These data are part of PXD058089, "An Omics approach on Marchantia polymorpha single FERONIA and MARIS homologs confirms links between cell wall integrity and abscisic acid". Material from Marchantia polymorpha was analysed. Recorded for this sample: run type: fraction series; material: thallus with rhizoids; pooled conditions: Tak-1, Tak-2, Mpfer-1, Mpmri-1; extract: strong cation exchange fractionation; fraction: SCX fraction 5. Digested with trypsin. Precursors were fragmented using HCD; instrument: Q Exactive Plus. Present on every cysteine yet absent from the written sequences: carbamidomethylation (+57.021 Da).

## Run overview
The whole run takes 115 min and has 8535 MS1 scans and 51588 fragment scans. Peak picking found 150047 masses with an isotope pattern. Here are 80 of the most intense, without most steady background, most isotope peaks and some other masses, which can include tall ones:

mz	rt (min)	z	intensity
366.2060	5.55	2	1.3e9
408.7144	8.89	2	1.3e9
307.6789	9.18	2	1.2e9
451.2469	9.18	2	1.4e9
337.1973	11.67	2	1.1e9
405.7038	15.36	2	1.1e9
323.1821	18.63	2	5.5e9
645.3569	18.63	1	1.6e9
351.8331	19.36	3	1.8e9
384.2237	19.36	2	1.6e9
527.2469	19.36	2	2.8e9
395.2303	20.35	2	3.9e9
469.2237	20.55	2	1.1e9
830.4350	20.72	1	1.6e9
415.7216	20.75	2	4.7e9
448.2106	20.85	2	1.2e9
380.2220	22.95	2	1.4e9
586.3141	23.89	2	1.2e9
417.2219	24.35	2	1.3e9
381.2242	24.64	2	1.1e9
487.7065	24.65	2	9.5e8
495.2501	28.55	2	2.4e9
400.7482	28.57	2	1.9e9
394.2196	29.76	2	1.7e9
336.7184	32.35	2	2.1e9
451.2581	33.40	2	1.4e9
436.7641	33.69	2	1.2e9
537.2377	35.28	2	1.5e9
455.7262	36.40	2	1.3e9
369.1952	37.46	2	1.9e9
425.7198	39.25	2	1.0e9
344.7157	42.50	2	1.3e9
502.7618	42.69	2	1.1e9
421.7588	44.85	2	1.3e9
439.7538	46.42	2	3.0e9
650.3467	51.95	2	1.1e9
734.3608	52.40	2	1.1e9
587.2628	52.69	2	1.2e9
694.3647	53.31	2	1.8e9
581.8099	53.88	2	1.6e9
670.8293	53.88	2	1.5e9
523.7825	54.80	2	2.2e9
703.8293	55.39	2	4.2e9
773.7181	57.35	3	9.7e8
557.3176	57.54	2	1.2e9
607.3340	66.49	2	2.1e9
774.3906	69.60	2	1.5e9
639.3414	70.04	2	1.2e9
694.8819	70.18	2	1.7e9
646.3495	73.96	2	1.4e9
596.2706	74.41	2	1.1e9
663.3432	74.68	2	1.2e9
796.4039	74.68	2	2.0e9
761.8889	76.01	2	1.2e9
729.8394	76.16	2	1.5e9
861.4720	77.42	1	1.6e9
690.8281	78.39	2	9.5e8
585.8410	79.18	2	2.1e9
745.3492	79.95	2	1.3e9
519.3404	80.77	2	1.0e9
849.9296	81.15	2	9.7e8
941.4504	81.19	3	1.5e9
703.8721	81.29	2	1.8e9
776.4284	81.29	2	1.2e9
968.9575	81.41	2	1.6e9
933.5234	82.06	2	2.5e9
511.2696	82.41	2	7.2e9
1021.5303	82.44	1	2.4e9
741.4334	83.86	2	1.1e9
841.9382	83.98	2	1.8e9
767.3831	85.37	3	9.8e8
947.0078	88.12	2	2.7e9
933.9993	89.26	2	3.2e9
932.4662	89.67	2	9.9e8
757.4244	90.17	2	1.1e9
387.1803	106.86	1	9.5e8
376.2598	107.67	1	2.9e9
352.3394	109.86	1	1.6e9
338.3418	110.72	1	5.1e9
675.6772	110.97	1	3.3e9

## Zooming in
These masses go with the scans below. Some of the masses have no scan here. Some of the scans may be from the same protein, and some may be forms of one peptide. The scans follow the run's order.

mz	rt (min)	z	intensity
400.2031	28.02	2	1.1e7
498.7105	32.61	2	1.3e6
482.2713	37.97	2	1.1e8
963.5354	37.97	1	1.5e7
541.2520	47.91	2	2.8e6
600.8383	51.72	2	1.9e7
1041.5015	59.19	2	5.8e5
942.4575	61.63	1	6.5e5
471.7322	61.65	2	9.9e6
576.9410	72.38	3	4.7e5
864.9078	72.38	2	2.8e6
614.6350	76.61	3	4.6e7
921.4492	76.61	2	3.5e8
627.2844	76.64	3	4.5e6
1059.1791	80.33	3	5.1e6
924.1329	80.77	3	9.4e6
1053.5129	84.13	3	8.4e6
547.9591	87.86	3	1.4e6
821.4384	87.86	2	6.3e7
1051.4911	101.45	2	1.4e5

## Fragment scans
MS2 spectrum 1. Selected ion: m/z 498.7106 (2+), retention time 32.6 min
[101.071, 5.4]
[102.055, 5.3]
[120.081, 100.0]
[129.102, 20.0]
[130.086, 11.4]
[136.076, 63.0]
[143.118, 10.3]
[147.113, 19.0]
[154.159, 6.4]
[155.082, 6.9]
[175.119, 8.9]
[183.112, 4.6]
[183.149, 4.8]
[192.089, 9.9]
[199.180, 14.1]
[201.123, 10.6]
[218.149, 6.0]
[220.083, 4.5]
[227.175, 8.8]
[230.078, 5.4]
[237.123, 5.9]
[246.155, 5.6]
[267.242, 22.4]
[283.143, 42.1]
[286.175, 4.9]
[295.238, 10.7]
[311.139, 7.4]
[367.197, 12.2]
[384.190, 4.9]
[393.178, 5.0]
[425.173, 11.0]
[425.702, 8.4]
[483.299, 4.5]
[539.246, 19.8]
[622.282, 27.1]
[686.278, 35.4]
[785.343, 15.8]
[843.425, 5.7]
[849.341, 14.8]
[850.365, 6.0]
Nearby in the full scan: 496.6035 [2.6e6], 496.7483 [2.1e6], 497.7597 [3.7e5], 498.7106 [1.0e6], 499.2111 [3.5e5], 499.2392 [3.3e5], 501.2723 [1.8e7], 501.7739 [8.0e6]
Rank 1: FYM(ox)GDGYK (prob. 0.99)
Fragment annotation:
[101.071, 5.4] = unassigned
[102.055, 5.3] = unassigned
[120.081, 100.0] = immonium F
[129.102, 20.0] = y(1)-H2O
[130.086, 11.4] = y(1)-NH3
[136.076, 63.0] = immonium Y
[143.118, 10.3] = unassigned
[147.113, 19.0] = y(1)
[154.159, 6.4] = unassigned
[155.082, 6.9] = unassigned
[175.119, 8.9] = unassigned
[183.112, 4.6] = unassigned
[183.149, 4.8] = unassigned
[192.089, 9.9] = unassigned
[199.180, 14.1] = unassigned
[201.123, 10.6] = unassigned
[218.149, 6.0] = unassigned
[220.083, 4.5] = unassigned
[227.175, 8.8] = unassigned
[230.078, 5.4] = internal GDG
[237.123, 5.9] = unassigned
[246.155, 5.6] = unassigned
[267.242, 22.4] = unassigned
[283.143, 42.1] = a(2)
[286.175, 4.9] = unassigned
[295.238, 10.7] = unassigned
[311.139, 7.4] = b(2)
[367.197, 12.2] = y(3)
[384.190, 4.9] = unassigned
[393.178, 5.0] = y(7)-CH4SO^2+
[425.173, 11.0] = y(7)^2+
[425.702, 8.4] = unassigned
[483.299, 4.5] = unassigned
[539.246, 19.8] = y(5)
[622.282, 27.1] = y(6)-CH4SO
[686.278, 35.4] = y(6)
[785.343, 15.8] = y(7)-CH4SO
[843.425, 5.7] = unassigned
[849.341, 14.8] = y(7)
[850.365, 6.0] = unassigned

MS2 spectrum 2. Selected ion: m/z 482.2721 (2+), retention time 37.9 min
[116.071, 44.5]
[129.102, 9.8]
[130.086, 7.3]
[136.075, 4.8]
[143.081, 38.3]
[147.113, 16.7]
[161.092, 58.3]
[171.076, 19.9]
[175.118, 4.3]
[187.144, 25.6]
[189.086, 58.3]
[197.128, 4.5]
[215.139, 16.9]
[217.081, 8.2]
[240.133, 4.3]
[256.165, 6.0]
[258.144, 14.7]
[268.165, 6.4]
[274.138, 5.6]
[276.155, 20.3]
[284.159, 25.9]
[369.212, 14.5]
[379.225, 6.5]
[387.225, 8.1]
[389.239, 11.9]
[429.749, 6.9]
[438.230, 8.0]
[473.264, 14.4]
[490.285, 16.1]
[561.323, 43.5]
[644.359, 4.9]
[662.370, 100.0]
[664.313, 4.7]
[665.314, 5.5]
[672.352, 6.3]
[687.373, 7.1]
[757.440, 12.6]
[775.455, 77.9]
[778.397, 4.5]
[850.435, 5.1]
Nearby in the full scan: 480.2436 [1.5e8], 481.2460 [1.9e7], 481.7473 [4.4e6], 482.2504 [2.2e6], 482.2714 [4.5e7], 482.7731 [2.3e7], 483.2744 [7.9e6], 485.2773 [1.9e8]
Rank 1: STLTATIEK (prob. 0.99)
Fragment annotation:
[116.071, 44.5] = unassigned
[129.102, 9.8] = y(1)-H2O
[130.086, 7.3] = y(1)-NH3
[136.075, 4.8] = unassigned
[143.081, 38.3] = unassigned
[147.113, 16.7] = y(1)
[161.092, 58.3] = a(2)
[171.076, 19.9] = b(2)-H2O
[175.118, 4.3] = unassigned
[187.144, 25.6] = internal TL-CO
[189.086, 58.3] = b(2)
[197.128, 4.5] = internal TL-H2O
[215.139, 16.9] = internal TL
[217.081, 8.2] = unassigned
[240.133, 4.3] = unassigned
[256.165, 6.0] = unassigned
[258.144, 14.7] = y(2)-H2O
[268.165, 6.4] = unassigned
[274.138, 5.6] = internal TAT
[276.155, 20.3] = y(2)
[284.159, 25.9] = b(3)-H2O
[369.212, 14.5] = unassigned
[379.225, 6.5] = y(7)-H2O^2+
[387.225, 8.1] = internal TLTA
[389.239, 11.9] = y(3)
[429.749, 6.9] = y(8)-H2O^2+
[438.230, 8.0] = unassigned
[473.264, 14.4] = precursor-H2O^2+
[490.285, 16.1] = y(4)
[561.323, 43.5] = y(5)
[644.359, 4.9] = y(6)-H2O
[662.370, 100.0] = y(6)
[664.313, 4.7] = unassigned
[665.314, 5.5] = unassigned
[672.352, 6.3] = unassigned
[687.373, 7.1] = unassigned
[757.440, 12.6] = y(7)-H2O
[775.455, 77.9] = y(7)
[778.397, 4.5] = unassigned
[850.435, 5.1] = unassigned

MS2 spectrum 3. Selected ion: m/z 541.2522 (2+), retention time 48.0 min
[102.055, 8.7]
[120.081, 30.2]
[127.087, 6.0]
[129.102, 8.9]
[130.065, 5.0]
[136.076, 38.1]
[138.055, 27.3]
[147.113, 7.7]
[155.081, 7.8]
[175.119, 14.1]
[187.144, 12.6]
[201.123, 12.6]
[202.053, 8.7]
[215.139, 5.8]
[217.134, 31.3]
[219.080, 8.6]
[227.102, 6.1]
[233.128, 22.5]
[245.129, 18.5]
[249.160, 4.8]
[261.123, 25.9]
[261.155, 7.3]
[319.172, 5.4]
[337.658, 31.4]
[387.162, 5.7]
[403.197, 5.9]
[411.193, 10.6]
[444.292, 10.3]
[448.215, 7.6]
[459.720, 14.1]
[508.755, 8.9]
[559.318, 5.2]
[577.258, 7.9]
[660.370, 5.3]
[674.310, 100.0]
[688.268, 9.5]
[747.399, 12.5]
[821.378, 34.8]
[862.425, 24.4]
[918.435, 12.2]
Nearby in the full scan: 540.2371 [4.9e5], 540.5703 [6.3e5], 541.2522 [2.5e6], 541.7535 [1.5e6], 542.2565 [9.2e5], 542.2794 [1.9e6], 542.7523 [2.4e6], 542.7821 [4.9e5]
Rank 1: YPFPEEGSR (prob. 0.99)
Fragment annotation:
[102.055, 8.7] = immonium E
[120.081, 30.2] = immonium F
[127.087, 6.0] = unassigned
[129.102, 8.9] = unassigned
[130.065, 5.0] = unassigned
[136.076, 38.1] = immonium Y
[138.055, 27.3] = unassigned
[147.113, 7.7] = unassigned
[155.081, 7.8] = unassigned
[175.119, 14.1] = y(1)
[187.144, 12.6] = unassigned
[201.123, 12.6] = unassigned
[202.053, 8.7] = unassigned
[215.139, 5.8] = unassigned
[217.134, 31.3] = internal PF-CO
[219.080, 8.6] = unassigned
[227.102, 6.1] = internal PE
[233.128, 22.5] = a(2)
[245.129, 18.5] = internal PF
[249.160, 4.8] = unassigned
[261.123, 25.9] = b(2)
[261.155, 7.3] = unassigned
[319.172, 5.4] = y(3)
[337.658, 31.4] = y(6)^2+
[387.162, 5.7] = unassigned
[403.197, 5.9] = unassigned
[411.193, 10.6] = y(7)^2+
[444.292, 10.3] = unassigned
[448.215, 7.6] = y(4)
[459.720, 14.1] = y(8)^2+
[508.755, 8.9] = unassigned
[559.318, 5.2] = unassigned
[577.258, 7.9] = y(5)
[660.370, 5.3] = unassigned
[674.310, 100.0] = y(6)
[688.268, 9.5] = unassigned
[747.399, 12.5] = unassigned
[821.378, 34.8] = y(7)
[862.425, 24.4] = unassigned
[918.435, 12.2] = y(8)

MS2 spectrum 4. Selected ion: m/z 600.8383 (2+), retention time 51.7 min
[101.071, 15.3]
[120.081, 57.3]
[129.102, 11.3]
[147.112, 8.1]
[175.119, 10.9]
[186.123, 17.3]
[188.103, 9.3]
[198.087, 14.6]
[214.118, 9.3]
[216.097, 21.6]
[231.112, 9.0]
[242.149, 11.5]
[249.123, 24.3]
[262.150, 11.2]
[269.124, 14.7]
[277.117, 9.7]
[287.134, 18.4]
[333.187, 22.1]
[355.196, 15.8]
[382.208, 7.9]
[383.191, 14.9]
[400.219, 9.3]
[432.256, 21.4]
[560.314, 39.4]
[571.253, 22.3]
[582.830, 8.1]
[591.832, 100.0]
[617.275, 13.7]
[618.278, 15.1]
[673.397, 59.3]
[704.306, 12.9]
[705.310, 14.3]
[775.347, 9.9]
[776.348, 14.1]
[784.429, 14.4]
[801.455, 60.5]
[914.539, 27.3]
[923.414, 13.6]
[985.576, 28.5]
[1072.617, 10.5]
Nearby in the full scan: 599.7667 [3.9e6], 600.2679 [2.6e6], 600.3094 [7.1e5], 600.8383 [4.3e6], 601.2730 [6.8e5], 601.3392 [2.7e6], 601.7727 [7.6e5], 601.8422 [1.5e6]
Rank 1: QSALQLQVASR (prob. 0.99)
Fragment annotation:
[101.071, 15.3] = a(1)
[120.081, 57.3] = unassigned
[129.102, 11.3] = unassigned
[147.112, 8.1] = unassigned
[175.119, 10.9] = y(1)
[186.123, 17.3] = unassigned
[188.103, 9.3] = a(2)
[198.087, 14.6] = b(2)-H2O
[214.118, 9.3] = unassigned
[216.097, 21.6] = b(2)
[231.112, 9.0] = unassigned
[242.149, 11.5] = internal LQ
[249.123, 24.3] = unassigned
[262.150, 11.2] = y(2)
[269.124, 14.7] = b(3)-H2O
[277.117, 9.7] = unassigned
[287.134, 18.4] = b(3)
[333.187, 22.1] = y(3)
[355.196, 15.8] = unassigned
[382.208, 7.9] = b(4)-H2O
[383.191, 14.9] = b(4)-NH3
[400.219, 9.3] = b(4)
[432.256, 21.4] = y(4)
[560.314, 39.4] = y(5)
[571.253, 22.3] = unassigned
[582.830, 8.1] = unassigned
[591.832, 100.0] = precursor-H2O^2+
[617.275, 13.7] = unassigned
[618.278, 15.1] = unassigned
[673.397, 59.3] = y(6)
[704.306, 12.9] = unassigned
[705.310, 14.3] = unassigned
[775.347, 9.9] = unassigned
[776.348, 14.1] = unassigned
[784.429, 14.4] = y(7)-NH3
[801.455, 60.5] = y(7)
[914.539, 27.3] = y(8)
[923.414, 13.6] = unassigned
[985.576, 28.5] = y(9)
[1072.617, 10.5] = y(10)

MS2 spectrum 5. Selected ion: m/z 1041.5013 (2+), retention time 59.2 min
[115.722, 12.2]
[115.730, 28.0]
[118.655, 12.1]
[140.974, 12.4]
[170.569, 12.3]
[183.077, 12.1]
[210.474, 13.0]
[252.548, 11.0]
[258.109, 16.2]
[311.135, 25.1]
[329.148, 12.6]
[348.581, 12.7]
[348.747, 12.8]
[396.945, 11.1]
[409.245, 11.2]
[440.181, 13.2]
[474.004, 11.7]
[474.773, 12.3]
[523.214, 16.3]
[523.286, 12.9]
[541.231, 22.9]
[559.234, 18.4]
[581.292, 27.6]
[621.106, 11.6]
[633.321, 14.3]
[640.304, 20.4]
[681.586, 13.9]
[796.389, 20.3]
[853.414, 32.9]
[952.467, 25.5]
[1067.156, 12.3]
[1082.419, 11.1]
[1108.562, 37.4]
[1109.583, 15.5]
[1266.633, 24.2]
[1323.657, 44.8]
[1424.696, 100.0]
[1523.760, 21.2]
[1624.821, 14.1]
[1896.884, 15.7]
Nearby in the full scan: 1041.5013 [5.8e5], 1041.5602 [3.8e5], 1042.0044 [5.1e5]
Rank 1: EAQETVTGGTGVVSDQTFQK (prob. 0.99)
Fragment annotation:
[115.722, 12.2] = unassigned
[115.730, 28.0] = unassigned
[118.655, 12.1] = unassigned
[140.974, 12.4] = unassigned
[170.569, 12.3] = unassigned
[183.077, 12.1] = b(2)-H2O
[210.474, 13.0] = unassigned
[252.548, 11.0] = unassigned
[258.109, 16.2] = internal QE
[311.135, 25.1] = b(3)-H2O
[329.148, 12.6] = b(3)
[348.581, 12.7] = unassigned
[348.747, 12.8] = unassigned
[396.945, 11.1] = unassigned
[409.245, 11.2] = unassigned
[440.181, 13.2] = b(4)-H2O
[474.004, 11.7] = unassigned
[474.773, 12.3] = unassigned
[523.214, 16.3] = unassigned
[523.286, 12.9] = y(4)
[541.231, 22.9] = b(5)-H2O
[559.234, 18.4] = b(5)
[581.292, 27.6] = unassigned
[621.106, 11.6] = unassigned
[633.321, 14.3] = unassigned
[640.304, 20.4] = b(6)-H2O
[681.586, 13.9] = unassigned
[796.389, 20.3] = unassigned
[853.414, 32.9] = y(7)
[952.467, 25.5] = y(8)
[1067.156, 12.3] = unassigned
[1082.419, 11.1] = unassigned
[1108.562, 37.4] = y(10)
[1109.583, 15.5] = unassigned
[1266.633, 24.2] = y(12)
[1323.657, 44.8] = y(13)
[1424.696, 100.0] = y(14)
[1523.760, 21.2] = y(15)
[1624.821, 14.1] = y(16)
[1896.884, 15.7] = unassigned

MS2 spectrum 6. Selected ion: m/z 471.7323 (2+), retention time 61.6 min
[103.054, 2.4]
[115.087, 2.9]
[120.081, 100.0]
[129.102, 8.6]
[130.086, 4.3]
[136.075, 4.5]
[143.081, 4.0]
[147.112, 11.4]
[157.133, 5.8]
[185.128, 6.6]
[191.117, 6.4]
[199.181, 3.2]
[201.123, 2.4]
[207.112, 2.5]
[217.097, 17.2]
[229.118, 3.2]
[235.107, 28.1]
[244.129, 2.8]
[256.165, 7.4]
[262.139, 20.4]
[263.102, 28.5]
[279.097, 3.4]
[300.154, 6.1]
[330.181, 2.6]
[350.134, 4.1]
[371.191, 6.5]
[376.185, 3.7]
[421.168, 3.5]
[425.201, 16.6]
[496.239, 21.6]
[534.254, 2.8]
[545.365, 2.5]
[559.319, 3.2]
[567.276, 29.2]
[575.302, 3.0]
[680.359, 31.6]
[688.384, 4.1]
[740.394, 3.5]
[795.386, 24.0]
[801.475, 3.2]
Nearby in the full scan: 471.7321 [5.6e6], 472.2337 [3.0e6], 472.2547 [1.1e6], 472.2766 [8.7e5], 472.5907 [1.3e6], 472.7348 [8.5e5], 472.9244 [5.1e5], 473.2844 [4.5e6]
Rank 1: FDLAAYDK (prob. 0.99)
Fragment annotation:
[103.054, 2.4] = unassigned
[115.087, 2.9] = internal AA-CO
[120.081, 100.0] = immonium F
[129.102, 8.6] = y(1)-H2O
[130.086, 4.3] = y(1)-NH3
[136.075, 4.5] = immonium Y
[143.081, 4.0] = internal AA
[147.112, 11.4] = y(1)
[157.133, 5.8] = internal LA-CO
[185.128, 6.6] = internal LA
[191.117, 6.4] = unassigned
[199.181, 3.2] = unassigned
[201.123, 2.4] = internal DL-CO
[207.112, 2.5] = unassigned
[217.097, 17.2] = unassigned
[229.118, 3.2] = internal DL
[235.107, 28.1] = a(2)
[244.129, 2.8] = y(2)-H2O
[256.165, 7.4] = internal LAA
[262.139, 20.4] = y(2)
[263.102, 28.5] = b(2)
[279.097, 3.4] = internal YD
[300.154, 6.1] = internal DLA
[330.181, 2.6] = unassigned
[350.134, 4.1] = internal AYD
[371.191, 6.5] = internal DLAA
[376.185, 3.7] = b(3)
[421.168, 3.5] = internal AAYD
[425.201, 16.6] = y(3)
[496.239, 21.6] = y(4)
[534.254, 2.8] = unassigned
[545.365, 2.5] = unassigned
[559.319, 3.2] = unassigned
[567.276, 29.2] = y(5)
[575.302, 3.0] = unassigned
[680.359, 31.6] = y(6)
[688.384, 4.1] = unassigned
[740.394, 3.5] = unassigned
[795.386, 24.0] = y(7)
[801.475, 3.2] = unassigned

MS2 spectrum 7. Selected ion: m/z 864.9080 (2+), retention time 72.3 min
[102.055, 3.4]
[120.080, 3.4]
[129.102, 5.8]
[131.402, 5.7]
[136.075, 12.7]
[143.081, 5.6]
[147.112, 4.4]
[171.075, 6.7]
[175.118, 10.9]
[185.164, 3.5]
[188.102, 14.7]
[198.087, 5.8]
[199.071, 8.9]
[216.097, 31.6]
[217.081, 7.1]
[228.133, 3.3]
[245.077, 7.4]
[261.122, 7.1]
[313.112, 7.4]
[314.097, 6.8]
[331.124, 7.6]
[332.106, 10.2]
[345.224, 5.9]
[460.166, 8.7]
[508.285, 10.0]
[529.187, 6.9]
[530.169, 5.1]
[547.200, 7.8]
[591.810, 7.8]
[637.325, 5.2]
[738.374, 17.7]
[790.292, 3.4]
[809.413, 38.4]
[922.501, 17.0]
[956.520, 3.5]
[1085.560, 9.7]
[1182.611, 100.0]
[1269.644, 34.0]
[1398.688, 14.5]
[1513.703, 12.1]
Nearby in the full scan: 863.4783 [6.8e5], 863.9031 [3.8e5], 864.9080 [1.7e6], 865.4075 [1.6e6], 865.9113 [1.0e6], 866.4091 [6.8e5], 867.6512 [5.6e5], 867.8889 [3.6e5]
Rank 1: NTDESPYIATEYGIR (prob. 0.99)
Fragment annotation:
[102.055, 3.4] = immonium E
[120.080, 3.4] = unassigned
[129.102, 5.8] = unassigned
[131.402, 5.7] = unassigned
[136.075, 12.7] = immonium Y
[143.081, 5.6] = unassigned
[147.112, 4.4] = unassigned
[171.075, 6.7] = unassigned
[175.118, 10.9] = y(1)
[185.164, 3.5] = unassigned
[188.102, 14.7] = a(2)
[198.087, 5.8] = b(2)-H2O
[199.071, 8.9] = b(2)-NH3
[216.097, 31.6] = b(2)
[217.081, 7.1] = internal TD
[228.133, 3.3] = unassigned
[245.077, 7.4] = internal DE
[261.122, 7.1] = internal PY
[313.112, 7.4] = b(3)-H2O
[314.097, 6.8] = b(3)-NH3
[331.124, 7.6] = b(3)
[332.106, 10.2] = internal DES
[345.224, 5.9] = y(3)
[460.166, 8.7] = b(4)
[508.285, 10.0] = y(4)
[529.187, 6.9] = b(5)-H2O
[530.169, 5.1] = b(5)-NH3
[547.200, 7.8] = b(5)
[591.810, 7.8] = y(10)^2+
[637.325, 5.2] = y(5)
[738.374, 17.7] = y(6)
[790.292, 3.4] = b(7)-NH3
[809.413, 38.4] = y(7)
[922.501, 17.0] = y(8)
[956.520, 3.5] = unassigned
[1085.560, 9.7] = y(9)
[1182.611, 100.0] = y(10)
[1269.644, 34.0] = y(11)
[1398.688, 14.5] = y(12)
[1513.703, 12.1] = y(13)

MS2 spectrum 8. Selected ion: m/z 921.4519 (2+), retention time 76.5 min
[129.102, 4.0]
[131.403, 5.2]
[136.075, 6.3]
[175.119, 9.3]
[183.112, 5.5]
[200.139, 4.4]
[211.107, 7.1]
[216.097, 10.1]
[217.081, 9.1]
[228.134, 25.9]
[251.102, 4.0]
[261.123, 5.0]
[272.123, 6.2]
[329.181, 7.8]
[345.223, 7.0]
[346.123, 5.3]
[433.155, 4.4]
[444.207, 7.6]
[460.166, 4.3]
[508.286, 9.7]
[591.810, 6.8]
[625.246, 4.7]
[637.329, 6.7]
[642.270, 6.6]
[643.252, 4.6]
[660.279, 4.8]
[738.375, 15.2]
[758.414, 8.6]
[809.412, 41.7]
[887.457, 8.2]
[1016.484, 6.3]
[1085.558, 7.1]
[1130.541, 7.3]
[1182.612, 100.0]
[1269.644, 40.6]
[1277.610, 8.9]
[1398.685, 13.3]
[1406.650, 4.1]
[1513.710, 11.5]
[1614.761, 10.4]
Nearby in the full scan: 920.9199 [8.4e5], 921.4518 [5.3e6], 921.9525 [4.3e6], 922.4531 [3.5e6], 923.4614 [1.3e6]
Compared with scan 7, this peptide measures about 113.09 Da heavier. Recurring here: that scan's y(6), y(7), y(9), y(10), y(10)^2+, y(11), y(12) and y(13). Shifted by that mass: scan 7's b(2) to 329.181 (b(3) here), b(3) to 444.207 (b(4) here), b(5) to 660.279 (b(6) here).
Rank 1: LNTDESPYIATEYGIR (prob. 0.99)
Fragment annotation:
[129.102, 4.0] = unassigned
[131.403, 5.2] = unassigned
[136.075, 6.3] = immonium Y
[175.119, 9.3] = y(1)
[183.112, 5.5] = unassigned
[200.139, 4.4] = a(2)
[211.107, 7.1] = b(2)-NH3
[216.097, 10.1] = internal NT
[217.081, 9.1] = internal TD
[228.134, 25.9] = b(2)
[251.102, 4.0] = unassigned
[261.123, 5.0] = internal PY
[272.123, 6.2] = unassigned
[329.181, 7.8] = b(3)
[345.223, 7.0] = y(3)
[346.123, 5.3] = internal TDE
[433.155, 4.4] = internal TDES
[444.207, 7.6] = b(4)
[460.166, 4.3] = internal NTDE
[508.286, 9.7] = y(4)
[591.810, 6.8] = y(10)^2+
[625.246, 4.7] = unassigned
[637.329, 6.7] = y(5)
[642.270, 6.6] = b(6)-H2O
[643.252, 4.6] = b(6)-NH3
[660.279, 4.8] = b(6)
[738.375, 15.2] = y(6)
[758.414, 8.6] = unassigned
[809.412, 41.7] = y(7)
[887.457, 8.2] = unassigned
[1016.484, 6.3] = unassigned
[1085.558, 7.1] = y(9)
[1130.541, 7.3] = unassigned
[1182.612, 100.0] = y(10)
[1269.644, 40.6] = y(11)
[1277.610, 8.9] = unassigned
[1398.685, 13.3] = y(12)
[1406.650, 4.1] = unassigned
[1513.710, 11.5] = y(13)
[1614.761, 10.4] = y(14)

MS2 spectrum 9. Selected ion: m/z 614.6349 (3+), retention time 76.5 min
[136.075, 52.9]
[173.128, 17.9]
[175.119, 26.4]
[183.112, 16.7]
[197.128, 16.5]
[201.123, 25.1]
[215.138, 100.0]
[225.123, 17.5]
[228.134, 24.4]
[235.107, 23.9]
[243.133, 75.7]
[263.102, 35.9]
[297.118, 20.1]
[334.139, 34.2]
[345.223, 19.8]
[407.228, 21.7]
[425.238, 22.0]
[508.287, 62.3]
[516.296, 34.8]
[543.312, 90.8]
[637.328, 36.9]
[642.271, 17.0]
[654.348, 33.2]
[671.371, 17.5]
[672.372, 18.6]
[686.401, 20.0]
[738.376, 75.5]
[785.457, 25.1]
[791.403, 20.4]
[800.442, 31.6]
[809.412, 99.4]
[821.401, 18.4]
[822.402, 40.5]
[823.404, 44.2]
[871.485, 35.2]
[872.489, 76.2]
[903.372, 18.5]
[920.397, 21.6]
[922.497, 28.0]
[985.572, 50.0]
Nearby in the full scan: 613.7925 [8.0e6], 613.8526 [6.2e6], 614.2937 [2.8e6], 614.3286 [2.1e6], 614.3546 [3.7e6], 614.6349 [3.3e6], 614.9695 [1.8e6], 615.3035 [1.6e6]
The same neutral mass as scan 8, in a different charge state and at about the same time. Recurring here: that scan's b(2), y(1), y(3), y(4), y(5), y(6) and y(7).
Rank 1: LNTDESPYIATEYGIR (prob. 0.99)
Fragment annotation:
[136.075, 52.9] = immonium Y
[173.128, 17.9] = unassigned
[175.119, 26.4] = y(1)
[183.112, 16.7] = unassigned
[197.128, 16.5] = unassigned
[201.123, 25.1] = unassigned
[215.138, 100.0] = unassigned
[225.123, 17.5] = unassigned
[228.134, 24.4] = b(2)
[235.107, 23.9] = unassigned
[243.133, 75.7] = unassigned
[263.102, 35.9] = unassigned
[297.118, 20.1] = unassigned
[334.139, 34.2] = unassigned
[345.223, 19.8] = y(3)
[407.228, 21.7] = unassigned
[425.238, 22.0] = unassigned
[508.287, 62.3] = y(4)
[516.296, 34.8] = unassigned
[543.312, 90.8] = unassigned
[637.328, 36.9] = y(5)
[642.271, 17.0] = b(6)-H2O
[654.348, 33.2] = unassigned
[671.371, 17.5] = unassigned
[672.372, 18.6] = unassigned
[686.401, 20.0] = unassigned
[738.376, 75.5] = y(6)
[785.457, 25.1] = unassigned
[791.403, 20.4] = y(7)-H2O
[800.442, 31.6] = unassigned
[809.412, 99.4] = y(7)
[821.401, 18.4] = unassigned
[822.402, 40.5] = unassigned
[823.404, 44.2] = unassigned
[871.485, 35.2] = unassigned
[872.489, 76.2] = unassigned
[903.372, 18.5] = b(8)-NH3
[920.397, 21.6] = b(8)
[922.497, 28.0] = y(8)
[985.572, 50.0] = unassigned

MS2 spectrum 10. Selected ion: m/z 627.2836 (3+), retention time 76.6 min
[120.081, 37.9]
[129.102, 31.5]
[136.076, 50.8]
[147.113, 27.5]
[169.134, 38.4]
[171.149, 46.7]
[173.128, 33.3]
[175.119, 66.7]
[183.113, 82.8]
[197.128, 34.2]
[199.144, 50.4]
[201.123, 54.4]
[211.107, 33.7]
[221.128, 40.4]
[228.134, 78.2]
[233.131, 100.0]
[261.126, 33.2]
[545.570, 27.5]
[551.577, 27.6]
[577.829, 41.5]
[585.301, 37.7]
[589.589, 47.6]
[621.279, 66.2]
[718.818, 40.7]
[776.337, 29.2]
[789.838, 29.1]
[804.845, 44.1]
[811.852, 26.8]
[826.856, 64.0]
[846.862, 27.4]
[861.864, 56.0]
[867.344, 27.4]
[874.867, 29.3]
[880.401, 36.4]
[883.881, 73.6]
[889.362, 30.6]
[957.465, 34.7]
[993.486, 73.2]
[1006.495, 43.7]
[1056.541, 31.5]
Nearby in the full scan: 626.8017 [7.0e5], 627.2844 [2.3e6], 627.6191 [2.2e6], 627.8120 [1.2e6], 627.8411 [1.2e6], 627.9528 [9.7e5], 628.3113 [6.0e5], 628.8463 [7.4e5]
Rank 1: LNTDESPYIATEYGIR and a calcium ion in place of two protons (+37.947 Da), position not fixed by the fragments (prob. 0.40); alternatively something else (prob. 0.60)
Fragment annotation:
[120.081, 37.9] = unassigned
[129.102, 31.5] = unassigned
[136.076, 50.8] = immonium Y
[147.113, 27.5] = unassigned
[169.134, 38.4] = unassigned
[171.149, 46.7] = unassigned
[173.128, 33.3] = unassigned
[175.119, 66.7] = y(1)
[183.113, 82.8] = unassigned
[197.128, 34.2] = unassigned
[199.144, 50.4] = unassigned
[201.123, 54.4] = unassigned
[211.107, 33.7] = b(2)-NH3
[221.128, 40.4] = unassigned
[228.134, 78.2] = b(2)
[233.131, 100.0] = unassigned
[261.126, 33.2] = unassigned
[545.570, 27.5] = unassigned
[551.577, 27.6] = y(14)^3+
[577.829, 41.5] = unassigned
[585.301, 37.7] = unassigned
[589.589, 47.6] = y(15)^3+
[621.279, 66.2] = precursor-H2O^3+
[718.818, 40.7] = y(12)^2+
[776.337, 29.2] = unassigned
[789.838, 29.1] = unassigned
[804.845, 44.1] = unassigned
[811.852, 26.8] = unassigned
[826.856, 64.0] = y(14)^2+
[846.862, 27.4] = unassigned
[861.864, 56.0] = unassigned
[867.344, 27.4] = unassigned
[874.867, 29.3] = y(15)-H2O^2+
[880.401, 36.4] = unassigned
[883.881, 73.6] = y(15)^2+
[889.362, 30.6] = unassigned
[957.465, 34.7] = unassigned
[993.486, 73.2] = unassigned
[1006.495, 43.7] = unassigned
[1056.541, 31.5] = unassigned

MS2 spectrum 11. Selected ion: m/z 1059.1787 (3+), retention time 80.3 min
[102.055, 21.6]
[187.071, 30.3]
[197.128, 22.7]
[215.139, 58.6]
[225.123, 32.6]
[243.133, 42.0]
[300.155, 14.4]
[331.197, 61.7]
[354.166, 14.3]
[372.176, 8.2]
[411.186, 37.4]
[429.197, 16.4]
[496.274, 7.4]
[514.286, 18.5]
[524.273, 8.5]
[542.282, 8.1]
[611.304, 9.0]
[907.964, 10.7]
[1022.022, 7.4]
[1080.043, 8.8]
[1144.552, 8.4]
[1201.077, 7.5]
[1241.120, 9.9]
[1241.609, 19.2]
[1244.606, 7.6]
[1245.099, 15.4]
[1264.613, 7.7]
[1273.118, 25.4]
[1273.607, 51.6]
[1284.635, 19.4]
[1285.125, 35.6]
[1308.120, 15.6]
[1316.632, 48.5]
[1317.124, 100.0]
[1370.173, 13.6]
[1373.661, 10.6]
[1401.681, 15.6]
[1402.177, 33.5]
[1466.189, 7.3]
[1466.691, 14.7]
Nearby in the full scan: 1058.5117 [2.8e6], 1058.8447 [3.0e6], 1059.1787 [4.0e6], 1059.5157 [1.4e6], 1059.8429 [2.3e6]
Rank 1: ELEGLSGSNEDIDRPLLLEQEM(ox)QTEPSK selected as M+2 (prob. 0.85); alternatively something else (prob. 0.15)
Fragment annotation:
[102.055, 21.6] = a(1)
[187.071, 30.3] = internal EG
[197.128, 22.7] = unassigned
[215.139, 58.6] = a(2)
[225.123, 32.6] = b(2)-H2O
[243.133, 42.0] = b(2)
[300.155, 14.4] = internal LEG
[331.197, 61.7] = y(3)
[354.166, 14.3] = b(3)-H2O
[372.176, 8.2] = b(3)
[411.186, 37.4] = b(4)-H2O
[429.197, 16.4] = b(4)
[496.274, 7.4] = unassigned
[514.286, 18.5] = a(5)
[524.273, 8.5] = b(5)-H2O
[542.282, 8.1] = b(5)
[611.304, 9.0] = b(6)-H2O
[907.964, 10.7] = y(15)^2+
[1022.022, 7.4] = y(17)^2+
[1080.043, 8.8] = unassigned
[1144.552, 8.4] = unassigned
[1201.077, 7.5] = y(20)^2+
[1241.120, 9.9] = unassigned
[1241.609, 19.2] = unassigned
[1244.606, 7.6] = y(21)^2+
[1245.099, 15.4] = y(21)^2+ isotope
[1264.613, 7.7] = unassigned
[1273.118, 25.4] = y(22)^2+
[1273.607, 51.6] = unassigned
[1284.635, 19.4] = unassigned
[1285.125, 35.6] = unassigned
[1308.120, 15.6] = y(23)-NH3^2+
[1316.632, 48.5] = y(23)^2+
[1317.124, 100.0] = y(23)^2+ isotope
[1370.173, 13.6] = unassigned
[1373.661, 10.6] = unassigned
[1401.681, 15.6] = y(25)^2+
[1402.177, 33.5] = y(25)^2+ isotope
[1466.189, 7.3] = y(26)^2+
[1466.691, 14.7] = y(26)^2+ isotope

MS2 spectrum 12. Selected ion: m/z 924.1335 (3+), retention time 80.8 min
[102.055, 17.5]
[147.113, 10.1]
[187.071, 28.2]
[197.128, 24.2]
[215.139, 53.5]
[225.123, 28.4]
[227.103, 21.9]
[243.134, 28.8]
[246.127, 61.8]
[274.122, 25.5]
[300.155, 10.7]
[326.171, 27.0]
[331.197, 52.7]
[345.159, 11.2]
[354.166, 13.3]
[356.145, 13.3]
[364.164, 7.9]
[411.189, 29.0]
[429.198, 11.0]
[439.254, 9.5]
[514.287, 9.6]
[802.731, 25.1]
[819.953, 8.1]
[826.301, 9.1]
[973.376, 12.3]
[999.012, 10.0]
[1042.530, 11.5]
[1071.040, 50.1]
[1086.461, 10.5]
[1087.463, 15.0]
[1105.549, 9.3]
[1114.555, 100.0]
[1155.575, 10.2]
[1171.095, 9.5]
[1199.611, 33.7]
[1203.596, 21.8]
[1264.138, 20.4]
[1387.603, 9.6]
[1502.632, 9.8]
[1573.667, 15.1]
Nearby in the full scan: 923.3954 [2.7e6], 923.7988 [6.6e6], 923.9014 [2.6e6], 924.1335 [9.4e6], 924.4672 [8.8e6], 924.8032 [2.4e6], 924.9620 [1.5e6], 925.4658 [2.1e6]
Rank 1: ELEGLSGSNEDIDRPLLLEQTEPSK selected as M+1 (prob. 0.90)
Fragment annotation:
[102.055, 17.5] = a(1)
[147.113, 10.1] = y(1)
[187.071, 28.2] = internal EG
[197.128, 24.2] = unassigned
[215.139, 53.5] = a(2)
[225.123, 28.4] = b(2)-H2O
[227.103, 21.9] = internal EP
[243.134, 28.8] = b(2)
[246.127, 61.8] = unassigned
[274.122, 25.5] = unassigned
[300.155, 10.7] = internal LEG
[326.171, 27.0] = unassigned
[331.197, 52.7] = y(3)
[345.159, 11.2] = unassigned
[354.166, 13.3] = b(3)-H2O
[356.145, 13.3] = unassigned
[364.164, 7.9] = unassigned
[411.189, 29.0] = b(4)-H2O
[429.198, 11.0] = b(4)
[439.254, 9.5] = unassigned
[514.287, 9.6] = unassigned
[802.731, 25.1] = unassigned
[819.953, 8.1] = y(14)^2+
[826.301, 9.1] = unassigned
[973.376, 12.3] = unassigned
[999.012, 10.0] = y(17)^2+
[1042.530, 11.5] = y(18)^2+
[1071.040, 50.1] = y(19)^2+
[1086.461, 10.5] = unassigned
[1087.463, 15.0] = unassigned
[1105.549, 9.3] = y(20)-H2O^2+
[1114.555, 100.0] = y(20)^2+
[1155.575, 10.2] = b(21)^2+
[1171.095, 9.5] = y(21)^2+
[1199.611, 33.7] = y(22)^2+
[1203.596, 21.8] = unassigned
[1264.138, 20.4] = y(23)^2+
[1387.603, 9.6] = unassigned
[1502.632, 9.8] = unassigned
[1573.667, 15.1] = unassigned

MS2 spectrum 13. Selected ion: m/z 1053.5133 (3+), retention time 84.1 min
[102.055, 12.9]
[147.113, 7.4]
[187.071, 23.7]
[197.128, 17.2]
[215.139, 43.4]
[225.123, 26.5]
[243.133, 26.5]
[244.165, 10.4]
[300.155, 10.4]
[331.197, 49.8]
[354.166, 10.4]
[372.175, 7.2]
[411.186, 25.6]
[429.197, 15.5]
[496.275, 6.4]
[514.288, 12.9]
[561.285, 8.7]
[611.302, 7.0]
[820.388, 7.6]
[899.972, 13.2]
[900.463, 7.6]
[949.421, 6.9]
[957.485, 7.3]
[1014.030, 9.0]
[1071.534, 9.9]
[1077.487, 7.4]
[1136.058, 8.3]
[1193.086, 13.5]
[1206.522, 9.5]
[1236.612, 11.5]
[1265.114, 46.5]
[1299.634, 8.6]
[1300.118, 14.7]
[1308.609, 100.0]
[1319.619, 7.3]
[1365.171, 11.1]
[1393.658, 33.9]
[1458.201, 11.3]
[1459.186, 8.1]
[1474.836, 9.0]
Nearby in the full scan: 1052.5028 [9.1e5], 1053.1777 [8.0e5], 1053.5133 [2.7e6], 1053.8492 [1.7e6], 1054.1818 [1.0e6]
Rank 1: ELEGLSGSNEDIDRPLLLEQEMQTEPSK selected as M+1 (prob. 0.99)
Fragment annotation:
[102.055, 12.9] = a(1)
[147.113, 7.4] = y(1)
[187.071, 23.7] = internal EG
[197.128, 17.2] = unassigned
[215.139, 43.4] = a(2)
[225.123, 26.5] = b(2)-H2O
[243.133, 26.5] = b(2)
[244.165, 10.4] = unassigned
[300.155, 10.4] = internal LEG
[331.197, 49.8] = y(3)
[354.166, 10.4] = b(3)-H2O
[372.175, 7.2] = b(3)
[411.186, 25.6] = b(4)-H2O
[429.197, 15.5] = b(4)
[496.275, 6.4] = unassigned
[514.288, 12.9] = unassigned
[561.285, 8.7] = y(5)
[611.302, 7.0] = b(6)-H2O
[820.388, 7.6] = y(7)
[899.972, 13.2] = y(15)^2+
[900.463, 7.6] = unassigned
[949.421, 6.9] = y(8)
[957.485, 7.3] = y(16)^2+
[1014.030, 9.0] = y(17)^2+
[1071.534, 9.9] = y(18)^2+
[1077.487, 7.4] = y(9)
[1136.058, 8.3] = y(19)^2+
[1193.086, 13.5] = y(20)^2+
[1206.522, 9.5] = y(10)
[1236.612, 11.5] = y(21)^2+
[1265.114, 46.5] = y(22)^2+
[1299.634, 8.6] = y(23)-H2O^2+
[1300.118, 14.7] = y(23)-NH3^2+
[1308.609, 100.0] = y(23)^2+
[1319.619, 7.3] = y(11)
[1365.171, 11.1] = y(24)^2+
[1393.658, 33.9] = y(25)^2+
[1458.201, 11.3] = y(26)^2+
[1459.186, 8.1] = unassigned
[1474.836, 9.0] = unassigned

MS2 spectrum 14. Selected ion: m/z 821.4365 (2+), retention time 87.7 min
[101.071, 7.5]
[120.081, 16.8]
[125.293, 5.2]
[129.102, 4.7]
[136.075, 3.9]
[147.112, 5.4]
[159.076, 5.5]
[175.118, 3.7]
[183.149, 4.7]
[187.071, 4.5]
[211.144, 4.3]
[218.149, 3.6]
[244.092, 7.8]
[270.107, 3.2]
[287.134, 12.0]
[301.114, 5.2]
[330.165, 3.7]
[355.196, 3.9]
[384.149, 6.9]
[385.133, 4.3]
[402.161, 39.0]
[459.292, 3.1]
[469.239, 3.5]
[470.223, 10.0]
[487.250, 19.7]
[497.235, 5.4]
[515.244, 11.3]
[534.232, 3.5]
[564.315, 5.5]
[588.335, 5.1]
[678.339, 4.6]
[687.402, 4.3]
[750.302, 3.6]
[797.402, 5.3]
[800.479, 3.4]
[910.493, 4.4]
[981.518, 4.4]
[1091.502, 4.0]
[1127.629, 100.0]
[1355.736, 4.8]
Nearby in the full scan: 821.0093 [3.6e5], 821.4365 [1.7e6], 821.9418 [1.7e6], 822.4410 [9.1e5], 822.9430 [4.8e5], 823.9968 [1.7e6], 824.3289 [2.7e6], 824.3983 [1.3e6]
Rank 1: TGQDIPTEIVEQLAK (prob. 0.99)
Fragment annotation:
[101.071, 7.5] = immonium Q
[120.081, 16.8] = unassigned
[125.293, 5.2] = unassigned
[129.102, 4.7] = y(1)-H2O
[136.075, 3.9] = unassigned
[147.112, 5.4] = y(1)
[159.076, 5.5] = b(2)
[175.118, 3.7] = unassigned
[183.149, 4.7] = internal IP-CO
[187.071, 4.5] = unassigned
[211.144, 4.3] = internal IP
[218.149, 3.6] = y(2)
[244.092, 7.8] = internal QD
[270.107, 3.2] = b(3)-NH3
[287.134, 12.0] = b(3)
[301.114, 5.2] = internal GQD
[330.165, 3.7] = unassigned
[355.196, 3.9] = unassigned
[384.149, 6.9] = b(4)-H2O
[385.133, 4.3] = b(4)-NH3
[402.161, 39.0] = b(4)
[459.292, 3.1] = y(4)
[469.239, 3.5] = unassigned
[470.223, 10.0] = unassigned
[487.250, 19.7] = a(5)
[497.235, 5.4] = b(5)-H2O
[515.244, 11.3] = b(5)
[534.232, 3.5] = unassigned
[564.315, 5.5] = y(10)^2+
[588.335, 5.1] = y(5)
[678.339, 4.6] = unassigned
[687.402, 4.3] = y(6)
[750.302, 3.6] = unassigned
[797.402, 5.3] = unassigned
[800.479, 3.4] = y(7)
[910.493, 4.4] = unassigned
[981.518, 4.4] = unassigned
[1091.502, 4.0] = unassigned
[1127.629, 100.0] = y(10)
[1355.736, 4.8] = y(12)

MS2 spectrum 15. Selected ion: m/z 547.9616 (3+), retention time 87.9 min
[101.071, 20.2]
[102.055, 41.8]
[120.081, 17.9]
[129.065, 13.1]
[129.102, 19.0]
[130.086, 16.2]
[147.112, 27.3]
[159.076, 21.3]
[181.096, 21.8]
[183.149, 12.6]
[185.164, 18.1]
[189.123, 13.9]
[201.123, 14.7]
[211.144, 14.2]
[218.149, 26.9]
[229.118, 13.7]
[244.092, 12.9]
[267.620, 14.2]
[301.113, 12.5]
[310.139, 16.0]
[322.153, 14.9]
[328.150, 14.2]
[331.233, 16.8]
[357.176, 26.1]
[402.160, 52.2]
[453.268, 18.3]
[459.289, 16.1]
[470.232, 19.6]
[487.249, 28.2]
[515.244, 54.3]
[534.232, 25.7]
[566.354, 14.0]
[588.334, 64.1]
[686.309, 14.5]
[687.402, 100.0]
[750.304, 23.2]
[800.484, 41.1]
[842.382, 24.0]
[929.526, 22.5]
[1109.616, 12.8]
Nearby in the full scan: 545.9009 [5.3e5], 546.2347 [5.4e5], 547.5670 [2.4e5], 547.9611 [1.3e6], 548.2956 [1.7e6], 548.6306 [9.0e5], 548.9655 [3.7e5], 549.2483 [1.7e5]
Same neutral mass as scan 14, in a different charge state and at about the same time. Shared peaks include that scan's b(4), b(5), y(1), y(2), y(4), y(5), y(6) and y(7).
Rank 1: TGQDIPTEIVEQLAK (prob. 0.99)
Fragment annotation:
[101.071, 20.2] = immonium Q
[102.055, 41.8] = immonium E
[120.081, 17.9] = unassigned
[129.065, 13.1] = unassigned
[129.102, 19.0] = y(1)-H2O
[130.086, 16.2] = y(1)-NH3
[147.112, 27.3] = y(1)
[159.076, 21.3] = b(2)
[181.096, 21.8] = unassigned
[183.149, 12.6] = internal IP-CO
[185.164, 18.1] = unassigned
[189.123, 13.9] = unassigned
[201.123, 14.7] = y(2)-NH3
[211.144, 14.2] = internal IP
[218.149, 26.9] = y(2)
[229.118, 13.7] = internal DI
[244.092, 12.9] = internal QD
[267.620, 14.2] = unassigned
[301.113, 12.5] = internal GQD
[310.139, 16.0] = internal PTE-H2O
[322.153, 14.9] = unassigned
[328.150, 14.2] = internal PTE
[331.233, 16.8] = y(3)
[357.176, 26.1] = internal QDI
[402.160, 52.2] = b(4)
[453.268, 18.3] = unassigned
[459.289, 16.1] = y(4)
[470.232, 19.6] = unassigned
[487.249, 28.2] = a(5)
[515.244, 54.3] = b(5)
[534.232, 25.7] = unassigned
[566.354, 14.0] = unassigned
[588.334, 64.1] = y(5)
[686.309, 14.5] = unassigned
[687.402, 100.0] = y(6)
[750.304, 23.2] = unassigned
[800.484, 41.1] = y(7)
[842.382, 24.0] = b(8)
[929.526, 22.5] = y(8)
[1109.616, 12.8] = y(10)-H2O

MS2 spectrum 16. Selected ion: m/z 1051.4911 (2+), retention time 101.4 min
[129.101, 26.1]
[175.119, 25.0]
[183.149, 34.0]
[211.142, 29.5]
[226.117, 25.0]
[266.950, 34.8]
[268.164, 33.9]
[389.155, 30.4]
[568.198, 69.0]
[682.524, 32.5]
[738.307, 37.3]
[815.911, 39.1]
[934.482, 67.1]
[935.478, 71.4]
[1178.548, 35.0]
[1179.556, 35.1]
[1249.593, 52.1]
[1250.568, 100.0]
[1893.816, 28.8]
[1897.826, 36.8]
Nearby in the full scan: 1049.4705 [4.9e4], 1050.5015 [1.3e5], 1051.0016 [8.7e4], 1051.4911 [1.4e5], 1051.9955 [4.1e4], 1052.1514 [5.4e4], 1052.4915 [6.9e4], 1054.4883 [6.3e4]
Rank 1: no confident match

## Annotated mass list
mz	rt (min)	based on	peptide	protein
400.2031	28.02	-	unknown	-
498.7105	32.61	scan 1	FYM(ox)GDGYK	V-type proton ATPase subunit a (A0A176WJ14)
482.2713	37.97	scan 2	STLTATIEK	Thioredoxin domain-containing protein (A0A176WI37)
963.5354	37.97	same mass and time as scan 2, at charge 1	STLTATIEK	Thioredoxin domain-containing protein (A0A176WI37)
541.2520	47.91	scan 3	YPFPEEGSR	V-type proton ATPase subunit a (A0A176WJ14)
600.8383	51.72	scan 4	QSALQLQVASR	V-type proton ATPase subunit a (A0A176WJ14)
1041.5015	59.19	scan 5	EAQETVTGGTGVVSDQTFQK	Thioredoxin domain-containing protein (A0A176WI37)
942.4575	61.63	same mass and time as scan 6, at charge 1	FDLAAYDK	4-hydroxy-tetrahydrodipicolinate synthase (A0A176VZT2)
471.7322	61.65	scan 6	FDLAAYDK	4-hydroxy-tetrahydrodipicolinate synthase (A0A176VZT2)
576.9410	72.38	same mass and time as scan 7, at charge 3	NTDESPYIATEYGIR	Thioredoxin domain-containing protein (A0A176WI37)
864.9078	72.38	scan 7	NTDESPYIATEYGIR	Thioredoxin domain-containing protein (A0A176WI37)
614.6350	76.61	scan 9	LNTDESPYIATEYGIR	Thioredoxin domain-containing protein (A0A176WI37)
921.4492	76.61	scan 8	LNTDESPYIATEYGIR	Thioredoxin domain-containing protein (A0A176WI37)
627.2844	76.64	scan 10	LNTDESPYIATEYGIR, carrying a calcium ion in place of two protons (+37.947 Da) at an undetermined site (only a guess)	Thioredoxin domain-containing protein (A0A176WI37), if the peptide is right
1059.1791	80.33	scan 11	ELEGLSGSNEDIDRPLLLEQEM(ox)QTEPSK selected as M+2	V-type proton ATPase subunit a (A0A176WJ14)
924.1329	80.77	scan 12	ELEGLSGSNEDIDRPLLLEQTEPSK selected as M+1	a variant or close relative of V-type proton ATPase subunit a (A0A176WJ14)
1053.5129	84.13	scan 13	ELEGLSGSNEDIDRPLLLEQEMQTEPSK selected as M+1	V-type proton ATPase subunit a (A0A176WJ14)
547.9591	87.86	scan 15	TGQDIPTEIVEQLAK	4-hydroxy-tetrahydrodipicolinate synthase (A0A176VZT2)
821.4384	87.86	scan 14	TGQDIPTEIVEQLAK	4-hydroxy-tetrahydrodipicolinate synthase (A0A176VZT2)
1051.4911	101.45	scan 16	unknown	-

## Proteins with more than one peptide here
- Scans 1, 3, 4, 11, 12 and 13: 5 peptides of V-type proton ATPase subunit a (AXG93_1971s1020, A0A176WJ14) or of its close relatives.
- Scans 2, 5, 7, 8 and 9: 4 peptides of Thioredoxin domain-containing protein (AXG93_2772s1110, A0A176WI37). These scans cover residues 282-301, 345-360 and 384-392 of its 396 residues. Scan 10 may belong here too.
- Scans 6, 14 and 15: 2 peptides of 4-hydroxy-tetrahydrodipicolinate synthase (AXG93_3040s1170, A0A176VZT2). These scans cover residues 114-121 and 232-246 of its 397 residues.